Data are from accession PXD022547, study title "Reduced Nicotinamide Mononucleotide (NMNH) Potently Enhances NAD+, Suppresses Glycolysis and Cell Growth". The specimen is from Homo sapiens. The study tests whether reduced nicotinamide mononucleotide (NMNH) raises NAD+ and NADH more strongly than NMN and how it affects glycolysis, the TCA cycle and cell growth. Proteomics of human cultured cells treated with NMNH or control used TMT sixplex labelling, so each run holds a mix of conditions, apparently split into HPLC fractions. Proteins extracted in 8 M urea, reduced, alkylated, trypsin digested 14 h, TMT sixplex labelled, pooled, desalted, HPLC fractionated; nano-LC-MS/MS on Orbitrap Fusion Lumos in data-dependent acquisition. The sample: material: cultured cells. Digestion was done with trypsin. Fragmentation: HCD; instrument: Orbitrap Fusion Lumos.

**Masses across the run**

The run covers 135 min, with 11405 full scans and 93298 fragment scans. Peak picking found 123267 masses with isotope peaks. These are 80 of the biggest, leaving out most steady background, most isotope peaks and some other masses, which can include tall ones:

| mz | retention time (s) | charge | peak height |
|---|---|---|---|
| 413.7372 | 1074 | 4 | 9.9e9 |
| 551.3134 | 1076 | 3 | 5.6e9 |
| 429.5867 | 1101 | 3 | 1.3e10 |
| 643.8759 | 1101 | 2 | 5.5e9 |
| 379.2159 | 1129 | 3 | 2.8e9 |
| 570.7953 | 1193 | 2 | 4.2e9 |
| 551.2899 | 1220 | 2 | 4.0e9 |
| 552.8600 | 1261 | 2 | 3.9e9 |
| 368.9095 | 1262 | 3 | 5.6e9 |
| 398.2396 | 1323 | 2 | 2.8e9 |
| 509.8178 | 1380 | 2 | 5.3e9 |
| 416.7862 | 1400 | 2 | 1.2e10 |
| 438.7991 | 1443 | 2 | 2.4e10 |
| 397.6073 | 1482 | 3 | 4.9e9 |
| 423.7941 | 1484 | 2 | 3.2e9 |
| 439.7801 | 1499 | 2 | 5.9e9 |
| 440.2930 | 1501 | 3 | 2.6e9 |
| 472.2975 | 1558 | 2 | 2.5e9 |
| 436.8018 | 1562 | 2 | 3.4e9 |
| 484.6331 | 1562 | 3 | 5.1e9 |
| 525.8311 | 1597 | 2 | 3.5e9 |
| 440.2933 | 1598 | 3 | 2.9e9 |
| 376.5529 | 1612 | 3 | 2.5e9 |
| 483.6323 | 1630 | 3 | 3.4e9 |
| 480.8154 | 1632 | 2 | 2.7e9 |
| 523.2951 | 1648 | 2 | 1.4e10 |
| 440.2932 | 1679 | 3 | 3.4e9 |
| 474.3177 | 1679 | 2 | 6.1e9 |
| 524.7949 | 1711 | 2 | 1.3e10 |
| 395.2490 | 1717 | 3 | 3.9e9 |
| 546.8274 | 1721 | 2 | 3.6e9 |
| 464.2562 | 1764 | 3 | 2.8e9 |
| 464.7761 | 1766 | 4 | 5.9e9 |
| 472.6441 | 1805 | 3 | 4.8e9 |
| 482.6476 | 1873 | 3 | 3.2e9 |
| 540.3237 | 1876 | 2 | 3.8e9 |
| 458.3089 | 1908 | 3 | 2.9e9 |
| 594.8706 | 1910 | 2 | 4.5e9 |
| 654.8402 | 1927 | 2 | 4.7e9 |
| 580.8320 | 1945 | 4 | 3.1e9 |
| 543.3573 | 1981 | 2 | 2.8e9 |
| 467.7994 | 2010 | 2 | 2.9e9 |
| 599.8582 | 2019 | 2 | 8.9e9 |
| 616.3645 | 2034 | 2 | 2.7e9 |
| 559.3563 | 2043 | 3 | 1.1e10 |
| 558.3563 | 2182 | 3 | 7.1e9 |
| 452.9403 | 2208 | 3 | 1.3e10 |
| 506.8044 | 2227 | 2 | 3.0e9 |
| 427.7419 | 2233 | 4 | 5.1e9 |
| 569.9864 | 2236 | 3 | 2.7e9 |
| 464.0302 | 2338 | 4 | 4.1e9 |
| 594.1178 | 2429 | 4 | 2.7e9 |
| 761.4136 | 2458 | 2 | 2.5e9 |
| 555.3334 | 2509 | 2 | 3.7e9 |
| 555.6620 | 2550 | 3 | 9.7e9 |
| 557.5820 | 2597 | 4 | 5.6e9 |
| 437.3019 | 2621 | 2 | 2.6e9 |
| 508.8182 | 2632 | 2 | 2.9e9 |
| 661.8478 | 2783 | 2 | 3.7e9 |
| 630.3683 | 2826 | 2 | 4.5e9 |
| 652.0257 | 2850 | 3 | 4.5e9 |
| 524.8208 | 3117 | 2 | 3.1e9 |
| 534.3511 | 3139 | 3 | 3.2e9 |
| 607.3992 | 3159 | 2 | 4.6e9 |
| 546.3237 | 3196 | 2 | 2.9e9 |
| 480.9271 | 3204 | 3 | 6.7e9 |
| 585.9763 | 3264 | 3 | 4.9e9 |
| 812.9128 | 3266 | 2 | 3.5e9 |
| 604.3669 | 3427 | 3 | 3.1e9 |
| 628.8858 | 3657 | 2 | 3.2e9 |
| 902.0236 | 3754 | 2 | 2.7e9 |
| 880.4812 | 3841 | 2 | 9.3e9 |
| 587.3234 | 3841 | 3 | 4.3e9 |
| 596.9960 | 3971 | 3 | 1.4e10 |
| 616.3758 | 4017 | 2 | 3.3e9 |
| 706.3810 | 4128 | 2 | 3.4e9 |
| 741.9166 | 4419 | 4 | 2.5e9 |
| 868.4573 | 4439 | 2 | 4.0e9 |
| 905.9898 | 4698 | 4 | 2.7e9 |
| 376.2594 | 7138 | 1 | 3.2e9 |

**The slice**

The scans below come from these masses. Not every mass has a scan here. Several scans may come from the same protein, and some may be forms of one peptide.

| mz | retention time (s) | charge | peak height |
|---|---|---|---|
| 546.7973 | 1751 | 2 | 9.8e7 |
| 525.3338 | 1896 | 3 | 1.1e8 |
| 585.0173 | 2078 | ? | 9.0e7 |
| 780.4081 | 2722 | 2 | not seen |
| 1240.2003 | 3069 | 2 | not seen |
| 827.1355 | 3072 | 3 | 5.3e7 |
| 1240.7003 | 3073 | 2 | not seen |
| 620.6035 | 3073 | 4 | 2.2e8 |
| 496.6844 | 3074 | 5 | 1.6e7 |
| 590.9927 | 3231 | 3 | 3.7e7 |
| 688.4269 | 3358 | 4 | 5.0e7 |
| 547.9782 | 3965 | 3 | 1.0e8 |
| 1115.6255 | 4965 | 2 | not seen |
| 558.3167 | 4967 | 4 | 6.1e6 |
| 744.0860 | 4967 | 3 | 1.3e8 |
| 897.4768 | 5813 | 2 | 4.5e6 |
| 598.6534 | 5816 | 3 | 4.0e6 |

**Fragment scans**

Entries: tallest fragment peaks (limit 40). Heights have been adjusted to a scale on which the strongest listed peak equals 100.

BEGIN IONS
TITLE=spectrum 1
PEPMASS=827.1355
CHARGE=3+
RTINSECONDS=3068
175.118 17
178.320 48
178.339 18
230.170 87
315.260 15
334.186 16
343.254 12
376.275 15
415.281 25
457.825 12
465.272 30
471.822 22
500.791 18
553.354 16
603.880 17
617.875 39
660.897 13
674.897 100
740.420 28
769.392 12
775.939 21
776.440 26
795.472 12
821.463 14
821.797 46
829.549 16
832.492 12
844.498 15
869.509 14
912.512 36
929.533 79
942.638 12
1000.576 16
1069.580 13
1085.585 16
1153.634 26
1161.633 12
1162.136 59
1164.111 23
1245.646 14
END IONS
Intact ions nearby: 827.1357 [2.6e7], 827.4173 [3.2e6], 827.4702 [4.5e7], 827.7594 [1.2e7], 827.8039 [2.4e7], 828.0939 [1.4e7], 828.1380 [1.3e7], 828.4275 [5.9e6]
Assigned peaks:
175.118 → y1 +R
832.492 → y5
929.533 → y6 +P
465.272 → y6^2
1000.576 → y7 +A
500.791 → y7^2
1245.646 → y9 +NM
769.392 → y11^2 +YE
343.254 → b1 +[TMT6plex]-L
829.549 → b3 +K[TMT6plex]E
415.281 → b3^2
942.638 → b4 +I
471.822 → b4^2
553.354 → b5^2 +Y
617.875 → b6^2 +E
674.897 → b7^2 +N
740.420 → b8^2 +M
775.939 → b9^2 +A
912.512 → y6-NH3
315.260 → a1
821.463 → prec-NH3^3
230.170 → tag ion
776.440 → b9^2 M+1
Best match: [TMT6plex]-LK[TMT6plex]EIYENMAPGENK[TMT6plex]R
Conf.: confident

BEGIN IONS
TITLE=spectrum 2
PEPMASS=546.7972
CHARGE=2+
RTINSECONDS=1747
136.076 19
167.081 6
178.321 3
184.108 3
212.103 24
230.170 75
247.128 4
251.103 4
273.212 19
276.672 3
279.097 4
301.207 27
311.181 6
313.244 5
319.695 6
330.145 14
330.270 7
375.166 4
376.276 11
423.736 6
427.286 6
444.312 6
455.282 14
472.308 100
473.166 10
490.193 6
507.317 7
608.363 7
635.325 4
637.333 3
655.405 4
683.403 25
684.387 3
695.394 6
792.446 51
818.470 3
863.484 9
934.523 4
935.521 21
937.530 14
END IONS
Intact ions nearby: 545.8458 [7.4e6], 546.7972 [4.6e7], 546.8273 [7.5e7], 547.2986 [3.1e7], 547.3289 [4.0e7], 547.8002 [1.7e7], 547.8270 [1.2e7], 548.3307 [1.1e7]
Assigned peaks: no ion series assigned
Best match: no reliable match

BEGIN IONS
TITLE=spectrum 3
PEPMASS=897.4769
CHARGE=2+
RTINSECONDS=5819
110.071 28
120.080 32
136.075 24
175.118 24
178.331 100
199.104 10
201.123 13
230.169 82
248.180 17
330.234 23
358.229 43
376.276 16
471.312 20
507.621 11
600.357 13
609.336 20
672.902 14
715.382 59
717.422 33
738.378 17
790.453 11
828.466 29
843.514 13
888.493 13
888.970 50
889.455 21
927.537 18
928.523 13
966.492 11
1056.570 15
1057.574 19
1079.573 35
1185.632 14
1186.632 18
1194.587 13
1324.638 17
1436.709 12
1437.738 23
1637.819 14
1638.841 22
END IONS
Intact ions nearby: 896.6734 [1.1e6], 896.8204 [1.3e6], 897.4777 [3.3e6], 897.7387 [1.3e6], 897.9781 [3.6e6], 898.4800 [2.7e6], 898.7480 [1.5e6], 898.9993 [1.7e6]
Assigned peaks:
175.118 → y1 +R
609.336 → y5
738.378 → y6 +E
966.492 → y8 +VE
1079.573 → y9 +L
1194.587 → y10 +D
1436.709 → y12 +LE
358.229 → b1 +[TMT6plex]-Q
471.312 → b2 +L
600.357 → b3 +E
715.382 → b4 +D
828.466 → b5 +L
927.537 → b6 +V
1056.570 → b7 +E
1185.632 → b8 +E
330.234 → a1
888.970 → prec-NH3^2
201.123 → internal LS
120.080 → imm F
230.169 → tag ion
1057.574 → b7 M+1
1186.632 → b8 M+1
Best match: [TMT6plex]-QLEDLVEELSFSR
Conf.: confident

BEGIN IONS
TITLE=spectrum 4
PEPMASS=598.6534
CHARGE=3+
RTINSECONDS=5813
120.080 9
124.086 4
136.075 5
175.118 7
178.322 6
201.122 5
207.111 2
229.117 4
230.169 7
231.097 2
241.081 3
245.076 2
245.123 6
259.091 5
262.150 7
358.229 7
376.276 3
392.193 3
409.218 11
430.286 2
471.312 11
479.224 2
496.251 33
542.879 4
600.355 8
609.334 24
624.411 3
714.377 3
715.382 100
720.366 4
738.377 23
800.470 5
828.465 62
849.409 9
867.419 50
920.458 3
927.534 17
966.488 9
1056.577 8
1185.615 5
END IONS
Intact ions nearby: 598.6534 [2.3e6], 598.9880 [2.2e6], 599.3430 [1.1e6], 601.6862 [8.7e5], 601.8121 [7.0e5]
The same neutral mass as scan 3, at another charge and at about the same time. The peaks in common include that scan's b5, b6, b7, b8, y1, y5, y6 and y8.
Assigned peaks:
175.118 → y1 +R
262.150 → y2 +S
409.218 → y3 +F
496.251 → y4 +S
609.334 → y5 +L
738.377 → y6 +E
867.419 → y7 +E
966.488 → y8 +V
358.229 → b1 +[TMT6plex]-Q
471.312 → b2 +L
600.355 → b3 +E
715.382 → b4 +D
828.465 → b5 +L
927.534 → b6 +V
1056.577 → b7 +E
1185.615 → b8 +E
245.123 → y2-NH3
392.193 → y3-NH3
479.224 → y4-NH3
720.366 → y6-H2O
849.409 → y7-H2O
800.470 → a5
201.122 → internal LS
229.117 → internal DL
231.097 → internal EE-CO
241.081 → internal EE-H2O
245.076 → internal ED
259.091 → internal EE
120.080 → imm F
230.169 → tag ion
Best match: [TMT6plex]-QLEDLVEELSFSR
Conf.: confident

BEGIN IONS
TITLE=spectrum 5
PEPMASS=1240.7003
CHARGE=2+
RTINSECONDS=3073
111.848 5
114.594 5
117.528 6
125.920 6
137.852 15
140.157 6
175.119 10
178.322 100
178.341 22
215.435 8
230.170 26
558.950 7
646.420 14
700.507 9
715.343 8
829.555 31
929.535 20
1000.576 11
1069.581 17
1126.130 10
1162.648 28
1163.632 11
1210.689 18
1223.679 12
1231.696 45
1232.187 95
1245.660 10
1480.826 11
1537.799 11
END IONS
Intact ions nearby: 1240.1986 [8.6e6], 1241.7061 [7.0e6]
Assigned peaks:
175.119 → y1 +R
646.420 → y3 +NK[TMT6plex]
929.535 → y6 +PGE
1000.576 → y7 +A
1245.660 → y9 +NM
700.507 → b2 +[TMT6plex]-LK[TMT6plex]
829.555 → b3 +E
1231.696 → prec-NH3^2
230.170 → tag ion
1232.187 → prec-NH3^2 M+1
Best match: [TMT6plex]-LK[TMT6plex]EIYENMAPGENK[TMT6plex]R via the M+1 peak
Conf.: confident

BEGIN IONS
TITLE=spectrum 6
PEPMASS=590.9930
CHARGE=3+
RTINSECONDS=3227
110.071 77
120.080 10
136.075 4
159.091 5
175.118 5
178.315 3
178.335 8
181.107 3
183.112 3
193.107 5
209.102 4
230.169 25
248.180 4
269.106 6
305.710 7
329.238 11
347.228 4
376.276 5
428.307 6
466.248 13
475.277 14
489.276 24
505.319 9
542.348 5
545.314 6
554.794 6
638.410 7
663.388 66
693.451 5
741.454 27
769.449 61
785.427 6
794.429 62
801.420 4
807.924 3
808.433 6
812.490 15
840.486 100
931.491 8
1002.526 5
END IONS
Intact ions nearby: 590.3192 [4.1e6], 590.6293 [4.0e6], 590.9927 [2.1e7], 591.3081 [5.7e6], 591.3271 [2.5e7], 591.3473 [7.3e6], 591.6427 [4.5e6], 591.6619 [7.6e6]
Assigned peaks:
505.319 → y2 +K[TMT6plex]E
663.388 → y4 +AS
794.429 → y5 +M
931.491 → y6 +H
466.248 → y6^2
1002.526 → y7 +A
329.238 → b1 +[TMT6plex]-V
428.307 → b2 +V
638.410 → b4 +D[Dehydrated]L
769.449 → b5 +M
840.486 → b6 +A
489.276 → b7^2 +H
554.794 → b8^2 +M
741.454 → a5
812.490 → a6
181.107 → internal AH-CO
209.102 → internal AH
269.106 → internal HM
110.071 → imm H
230.169 → tag ion
Best match: [TMT6plex]-VVD[Dehydrated]LMAHMASK[TMT6plex]E
Conf.: probable

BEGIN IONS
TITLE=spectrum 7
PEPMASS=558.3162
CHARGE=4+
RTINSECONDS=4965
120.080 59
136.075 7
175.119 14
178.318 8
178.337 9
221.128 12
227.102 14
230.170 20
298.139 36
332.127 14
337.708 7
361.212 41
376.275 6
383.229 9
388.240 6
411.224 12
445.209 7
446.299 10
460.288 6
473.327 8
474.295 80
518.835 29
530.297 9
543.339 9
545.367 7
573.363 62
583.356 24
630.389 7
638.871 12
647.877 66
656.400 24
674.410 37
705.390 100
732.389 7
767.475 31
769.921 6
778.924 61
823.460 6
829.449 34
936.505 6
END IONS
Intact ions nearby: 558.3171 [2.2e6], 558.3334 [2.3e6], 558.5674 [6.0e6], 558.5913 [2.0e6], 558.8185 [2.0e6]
Assigned peaks:
175.119 → y1 +R
460.288 → y4 +VSV
767.475 → y7 +PLP
518.835 → y9^2 +LR
583.356 → y10^2 +E
647.877 → y11^2 +E
705.390 → y12^2 +D
778.924 → y13^2 +F
829.449 → y14^2 +T
361.212 → b1 +[TMT6plex]-M
474.295 → b2 +L
573.363 → b3 +V
674.410 → b4 +T
936.505 → b6 +FD
732.389 → b10^2
638.871 → y11-H2O^2
769.921 → y13-H2O^2
656.400 → b4-H2O
446.299 → a2
545.367 → a3
383.229 → internal PVSV
120.080 → imm F
230.170 → tag ion
Best match: [TMT6plex]-MLVTFDEELRPLPVSVR
Conf.: confident

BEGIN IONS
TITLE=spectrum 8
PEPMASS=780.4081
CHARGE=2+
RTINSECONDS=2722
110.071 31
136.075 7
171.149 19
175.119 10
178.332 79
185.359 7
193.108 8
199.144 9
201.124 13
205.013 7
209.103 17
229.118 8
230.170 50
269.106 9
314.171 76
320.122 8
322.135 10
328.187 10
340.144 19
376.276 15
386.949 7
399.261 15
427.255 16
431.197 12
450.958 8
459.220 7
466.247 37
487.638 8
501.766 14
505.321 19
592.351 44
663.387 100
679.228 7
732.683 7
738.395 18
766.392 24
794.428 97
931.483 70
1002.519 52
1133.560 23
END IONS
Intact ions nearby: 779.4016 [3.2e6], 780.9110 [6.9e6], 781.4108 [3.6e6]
Compared with scan 6, this peptide measures about 211.16 Da lighter. Shared peaks include scan 6's y2, y4, y5, y6, y6^2 and y7. Moved by the same mass: that scan's b4 to 427.255.
Assigned peaks:
505.321 → y2 +K[TMT6plex]E
592.351 → y3 +S
663.387 → y4 +A
794.428 → y5 +M
931.483 → y6 +H
466.247 → y6^2
1002.519 → y7 +A
501.766 → y7^2
1133.560 → y8 +M
199.144 → b2 +VV
314.171 → b3 +D
427.255 → b4 +L
766.392 → b7 +MAH
171.149 → a2
399.261 → a4
738.395 → a7
201.124 → internal DL-CO
209.103 → internal AH
229.118 → internal DL
269.106 → internal HM
328.187 → internal VDL
340.144 → internal MAH
431.197 → internal DLMA
110.071 → imm H
230.170 → tag ion
Best match: VVDLMAHMASK[TMT6plex]E
Conf.: confident

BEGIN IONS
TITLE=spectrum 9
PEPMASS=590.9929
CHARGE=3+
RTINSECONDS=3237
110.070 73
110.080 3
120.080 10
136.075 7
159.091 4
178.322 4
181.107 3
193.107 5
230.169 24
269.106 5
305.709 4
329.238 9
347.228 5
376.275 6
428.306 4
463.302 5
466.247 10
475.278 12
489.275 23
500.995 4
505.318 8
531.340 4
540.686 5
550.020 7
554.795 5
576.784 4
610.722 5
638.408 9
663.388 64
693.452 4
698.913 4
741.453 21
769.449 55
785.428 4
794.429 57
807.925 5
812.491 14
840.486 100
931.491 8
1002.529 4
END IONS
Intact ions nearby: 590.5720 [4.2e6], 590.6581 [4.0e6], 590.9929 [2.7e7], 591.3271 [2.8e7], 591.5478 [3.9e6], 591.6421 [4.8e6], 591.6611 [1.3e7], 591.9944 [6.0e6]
Same precursor as scan 6 and at about the same time. The peaks in common include scan 6's b7^2, b8^2, y2, y4, y5, y6, y6^2 and y7.
Assigned peaks:
505.318 → y2 +K[TMT6plex]E
663.388 → y4 +AS
794.429 → y5 +M
931.491 → y6 +H
466.247 → y6^2
1002.529 → y7 +A
329.238 → b1 +[TMT6plex]-V
428.306 → b2 +V
638.408 → b4 +D[Dehydrated]L
769.449 → b5 +M
840.486 → b6 +A
489.275 → b7^2 +H
554.795 → b8^2 +M
741.453 → a5
812.491 → a6
269.106 → internal HM
110.070 → imm H
230.169 → tag ion
Best match: [TMT6plex]-VVD[Dehydrated]LMAHMASK[TMT6plex]E
Conf.: probable

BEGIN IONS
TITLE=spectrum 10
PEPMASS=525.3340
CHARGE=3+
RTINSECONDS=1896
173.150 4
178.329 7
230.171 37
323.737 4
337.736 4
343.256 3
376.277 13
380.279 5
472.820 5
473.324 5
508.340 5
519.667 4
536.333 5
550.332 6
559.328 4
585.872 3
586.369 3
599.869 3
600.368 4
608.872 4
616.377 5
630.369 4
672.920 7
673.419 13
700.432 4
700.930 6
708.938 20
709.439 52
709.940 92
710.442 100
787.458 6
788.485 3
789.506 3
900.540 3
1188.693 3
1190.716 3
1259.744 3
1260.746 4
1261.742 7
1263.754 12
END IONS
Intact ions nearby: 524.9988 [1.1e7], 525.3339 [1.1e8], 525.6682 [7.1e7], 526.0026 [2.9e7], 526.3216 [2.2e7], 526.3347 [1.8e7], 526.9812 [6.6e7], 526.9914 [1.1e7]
Assigned peaks:
376.277 → y1 +K[TMT6plex]
472.820 → y5^2
508.340 → y6^2 +A
616.377 → y8^2 +SE
343.256 → b1 +[TMT6plex]-L
559.328 → b3 +SE
630.369 → b4 +A
599.869 → b8^2
519.667 → prec-NH3^3
230.171 → tag ion
473.324 → y5^2 M+1
600.368 → b8^2 M+1
Best match: [TMT6plex]-LSEAPGGK[TMT6plex]K[TMT6plex]
Conf.: possible

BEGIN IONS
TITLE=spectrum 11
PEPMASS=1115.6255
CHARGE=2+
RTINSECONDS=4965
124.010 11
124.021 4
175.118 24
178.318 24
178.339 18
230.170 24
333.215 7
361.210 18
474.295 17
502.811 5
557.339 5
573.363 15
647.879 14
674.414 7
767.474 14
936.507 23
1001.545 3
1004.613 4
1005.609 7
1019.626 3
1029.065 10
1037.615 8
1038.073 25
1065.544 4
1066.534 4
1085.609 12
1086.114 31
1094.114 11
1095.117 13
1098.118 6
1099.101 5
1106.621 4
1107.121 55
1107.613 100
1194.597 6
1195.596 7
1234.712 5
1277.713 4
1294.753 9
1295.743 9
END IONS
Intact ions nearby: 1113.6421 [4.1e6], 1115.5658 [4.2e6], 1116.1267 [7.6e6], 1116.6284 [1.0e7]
Same neutral mass as scan 7, at another charge and at about the same time. The peaks in common include that scan's b1, b2, b3, b4, b6, y1, y7 and y11^2.
Assigned peaks:
175.118 → y1 +R
557.339 → y5
767.474 → y7 +PL
1294.753 → y11
647.879 → y11^2
361.210 → b1 +[TMT6plex]-M
474.295 → b2 +L
573.363 → b3 +V
674.414 → b4 +T
936.507 → b6 +FD
1065.544 → b7 +E
1194.597 → b8 +E
1019.626 → y9-NH3
1277.713 → y11-NH3
333.215 → a1
1106.621 → prec-H2O^2
1107.121 → prec-NH3^2
230.170 → tag ion
1107.613 → prec-NH3^2 M+1
1195.596 → b8 M+1
Best match: [TMT6plex]-MLVTFDEELRPLPVSVR
Conf.: confident

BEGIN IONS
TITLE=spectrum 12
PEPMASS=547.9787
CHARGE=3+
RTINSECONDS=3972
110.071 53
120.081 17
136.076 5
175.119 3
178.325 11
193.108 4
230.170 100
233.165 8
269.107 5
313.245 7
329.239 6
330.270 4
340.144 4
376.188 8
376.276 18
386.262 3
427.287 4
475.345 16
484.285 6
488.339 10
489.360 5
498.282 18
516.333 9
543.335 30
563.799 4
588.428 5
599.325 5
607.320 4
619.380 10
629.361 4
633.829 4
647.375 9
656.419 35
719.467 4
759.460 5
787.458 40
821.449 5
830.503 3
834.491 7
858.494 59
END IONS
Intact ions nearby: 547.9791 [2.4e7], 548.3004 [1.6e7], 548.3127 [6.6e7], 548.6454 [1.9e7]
Assigned peaks:
376.276 → y1 +K[TMT6plex]
516.333 → y3 +AS[Dehydrated]
647.375 → y4 +M
329.239 → b1 +[TMT6plex]-V
543.335 → b3 +VD
656.419 → b4 +L
787.458 → b5 +M
858.494 → b6 +A
498.282 → b7^2 +H
563.799 → b8^2 +M
599.325 → b9^2 +A
633.829 → b10^2 +S[Dehydrated]
427.287 → y2-H2O
629.361 → y4-H2O
759.460 → a5
830.503 → a6
269.107 → internal HM
340.144 → internal MAH
110.071 → imm H
230.170 → tag ion
Best match: [TMT6plex]-VVDLMAHMAS[Dehydrated]K[TMT6plex]
Conf.: probable

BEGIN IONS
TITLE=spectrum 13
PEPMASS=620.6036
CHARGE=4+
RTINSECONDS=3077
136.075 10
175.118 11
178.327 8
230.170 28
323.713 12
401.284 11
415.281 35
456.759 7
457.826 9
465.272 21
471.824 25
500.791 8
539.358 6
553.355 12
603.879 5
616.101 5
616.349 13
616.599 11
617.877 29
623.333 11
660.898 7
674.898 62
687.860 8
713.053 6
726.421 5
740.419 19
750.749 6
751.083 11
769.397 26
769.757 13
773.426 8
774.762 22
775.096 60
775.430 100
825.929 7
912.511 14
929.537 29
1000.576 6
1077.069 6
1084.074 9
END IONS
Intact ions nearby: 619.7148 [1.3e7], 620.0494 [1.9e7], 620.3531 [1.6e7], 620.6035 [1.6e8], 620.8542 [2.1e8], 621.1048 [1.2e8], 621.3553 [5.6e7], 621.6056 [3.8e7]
Same neutral mass as scan 1, at another charge and at about the same time. The peaks in common include scan 1's b6^2, b7^2, b8^2, y1, y6, y6^2, y7 and y7^2.
Assigned peaks:
175.118 → y1 +R
323.713 → y3^2 +NK[TMT6plex]
929.537 → y6 +PGE
465.272 → y6^2
1000.576 → y7 +A
500.791 → y7^2
623.333 → y9^2 +NM
687.860 → y10^2 +E
825.929 → y12^2 +IY
713.053 → y14^3 +K[TMT6plex]E
415.281 → b3^2 +[TMT6plex]-LK[TMT6plex]E
471.824 → b4^2 +I
553.355 → b5^2 +Y
617.877 → b6^2 +E
674.898 → b7^2 +N
740.419 → b8^2 +M
912.511 → y6-NH3
456.759 → y6-NH3^2
616.101 → prec-H2O^4
616.349 → prec-NH3^4
136.075 → imm Y
230.170 → tag ion
616.599 → prec-NH3^4 M+1
Best match: [TMT6plex]-LK[TMT6plex]EIYENMAPGENK[TMT6plex]R
Conf.: confident

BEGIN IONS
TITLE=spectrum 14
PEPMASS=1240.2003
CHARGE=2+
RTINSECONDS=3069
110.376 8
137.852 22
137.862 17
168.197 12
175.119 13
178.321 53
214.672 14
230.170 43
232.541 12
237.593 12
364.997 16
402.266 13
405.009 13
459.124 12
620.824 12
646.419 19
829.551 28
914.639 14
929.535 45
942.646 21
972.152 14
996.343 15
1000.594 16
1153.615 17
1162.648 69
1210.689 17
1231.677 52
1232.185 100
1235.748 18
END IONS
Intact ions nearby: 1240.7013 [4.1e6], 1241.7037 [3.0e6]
The same neutral mass as scan 1, in a different charge state and at about the same time. Shared peaks include scan 1's b3, b4, y1 and y6.
Assigned peaks:
175.119 → y1 +R
646.419 → y3 +NK[TMT6plex]
929.535 → y6 +PGE
829.551 → b3 +[TMT6plex]-LK[TMT6plex]E
942.646 → b4 +I
914.639 → a4
1231.677 → prec-NH3^2
230.170 → tag ion
1232.185 → prec-NH3^2 M+1
Best match: [TMT6plex]-LK[TMT6plex]EIYENMAPGENK[TMT6plex]R
Conf.: probable

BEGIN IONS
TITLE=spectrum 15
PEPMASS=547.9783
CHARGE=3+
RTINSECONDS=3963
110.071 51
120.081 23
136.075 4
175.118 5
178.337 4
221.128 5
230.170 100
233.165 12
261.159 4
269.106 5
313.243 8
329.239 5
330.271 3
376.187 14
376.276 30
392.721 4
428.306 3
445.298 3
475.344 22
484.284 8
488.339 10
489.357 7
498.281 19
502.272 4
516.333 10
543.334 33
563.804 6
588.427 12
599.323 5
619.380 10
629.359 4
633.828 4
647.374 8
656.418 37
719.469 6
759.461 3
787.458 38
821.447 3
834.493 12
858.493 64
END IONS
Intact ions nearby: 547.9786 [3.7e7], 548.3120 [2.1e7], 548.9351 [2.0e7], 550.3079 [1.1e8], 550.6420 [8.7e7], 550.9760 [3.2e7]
The same precursor as scan 12 and at about the same time. Recurring here: scan 12's b6, b7^2, b8^2, b9^2, b10^2, y1, y3 and y4.
Assigned peaks:
376.276 → y1 +K[TMT6plex]
445.298 → y2 +S[Dehydrated]
516.333 → y3 +A
647.374 → y4 +M
392.721 → y5^2 +H
329.239 → b1 +[TMT6plex]-V
428.306 → b2 +V
543.334 → b3 +D
656.418 → b4 +L
787.458 → b5 +M
858.493 → b6 +A
498.281 → b7^2 +H
563.804 → b8^2 +M
599.323 → b9^2 +A
633.828 → b10^2 +S[Dehydrated]
629.359 → y4-H2O
759.461 → a5
269.106 → internal HM
110.071 → imm H
230.170 → tag ion
Best match: [TMT6plex]-VVDLMAHMAS[Dehydrated]K[TMT6plex]
Conf.: probable

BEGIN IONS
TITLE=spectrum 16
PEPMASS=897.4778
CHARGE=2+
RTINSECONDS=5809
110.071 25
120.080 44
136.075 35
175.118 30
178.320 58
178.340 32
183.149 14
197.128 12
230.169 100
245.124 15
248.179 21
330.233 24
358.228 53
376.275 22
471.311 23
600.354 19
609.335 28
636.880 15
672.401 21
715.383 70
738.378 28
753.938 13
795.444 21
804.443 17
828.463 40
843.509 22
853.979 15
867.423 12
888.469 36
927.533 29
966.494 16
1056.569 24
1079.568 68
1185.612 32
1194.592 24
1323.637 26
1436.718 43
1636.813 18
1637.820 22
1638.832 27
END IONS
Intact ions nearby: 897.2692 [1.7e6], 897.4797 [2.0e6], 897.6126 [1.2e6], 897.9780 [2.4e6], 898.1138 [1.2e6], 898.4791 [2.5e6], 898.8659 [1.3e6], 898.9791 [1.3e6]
The same precursor as scan 3 and at about the same time. The peaks in common include that scan's b8, y1, y5, y6, y8, y9, y10 and y12.
Assigned peaks:
175.118 → y1 +R
609.335 → y5
738.378 → y6 +E
867.423 → y7 +E
966.494 → y8 +V
1079.568 → y9 +L
1194.592 → y10 +D
1323.637 → y11 +E
1436.718 → y12 +L
358.228 → b1 +[TMT6plex]-Q
471.311 → b2 +L
600.354 → b3 +E
715.383 → b4 +D
828.463 → b5 +L
927.533 → b6 +V
1056.569 → b7 +E
1185.612 → b8 +E
245.124 → y2-NH3
330.233 → a1
888.469 → prec-H2O^2
120.080 → imm F
230.169 → tag ion
Best match: [TMT6plex]-QLEDLVEELSFSR
Conf.: confident

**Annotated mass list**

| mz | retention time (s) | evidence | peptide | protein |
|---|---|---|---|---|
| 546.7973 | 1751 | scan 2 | unknown | - |
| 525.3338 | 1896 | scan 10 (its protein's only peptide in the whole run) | [TMT6plex]-LSEAPGGK[TMT6plex]K[TMT6plex] (uncertain) | GSE1, if the peptide is right (rests on one peptide) |
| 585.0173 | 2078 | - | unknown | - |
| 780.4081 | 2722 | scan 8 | VVDLMAHMASK[TMT6plex]E | GAPDH |
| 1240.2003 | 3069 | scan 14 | [TMT6plex]-LK[TMT6plex]EIYENMAPGENK[TMT6plex]R | PSMD2 |
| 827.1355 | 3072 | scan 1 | [TMT6plex]-LK[TMT6plex]EIYENMAPGENK[TMT6plex]R | PSMD2 |
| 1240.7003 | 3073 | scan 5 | [TMT6plex]-LK[TMT6plex]EIYENMAPGENK[TMT6plex]R via the M+1 peak | PSMD2 |
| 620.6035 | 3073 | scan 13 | [TMT6plex]-LK[TMT6plex]EIYENMAPGENK[TMT6plex]R | PSMD2 |
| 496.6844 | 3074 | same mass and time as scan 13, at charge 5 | [TMT6plex]-LK[TMT6plex]EIYENMAPGENK[TMT6plex]R | PSMD2 |
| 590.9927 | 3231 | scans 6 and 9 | [TMT6plex]-VVD[Dehydrated]LMAHMASK[TMT6plex]E | GAPDH |
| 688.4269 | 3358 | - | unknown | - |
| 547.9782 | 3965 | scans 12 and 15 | [TMT6plex]-VVDLMAHMAS[Dehydrated]K[TMT6plex] | GAPDH |
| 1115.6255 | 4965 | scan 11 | [TMT6plex]-MLVTFDEELRPLPVSVR | PSMD2 |
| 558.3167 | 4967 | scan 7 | [TMT6plex]-MLVTFDEELRPLPVSVR | PSMD2 |
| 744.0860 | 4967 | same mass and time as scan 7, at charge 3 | [TMT6plex]-MLVTFDEELRPLPVSVR | PSMD2 |
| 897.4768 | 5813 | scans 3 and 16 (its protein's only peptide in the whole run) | [TMT6plex]-QLEDLVEELSFSR | AKAP9 (rests on one peptide) |
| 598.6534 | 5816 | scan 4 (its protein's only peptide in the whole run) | [TMT6plex]-QLEDLVEELSFSR | AKAP9 (rests on one peptide) |

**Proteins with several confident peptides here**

- Scans 1, 5, 7, 11, 13 and 14: 2 peptides of 26S proteasome non-ATPase regulatory subunit 2 (PSMD2, Q13200). These scans cover residues 106-120 and 829-845 of its 908 residues.
- Scans 6, 8, 9, 12 and 15: 2 peptides of Glyceraldehyde-3-phosphate dehydrogenase (GAPDH, P04406). These scans cover residues 324-335 of its 335 residues.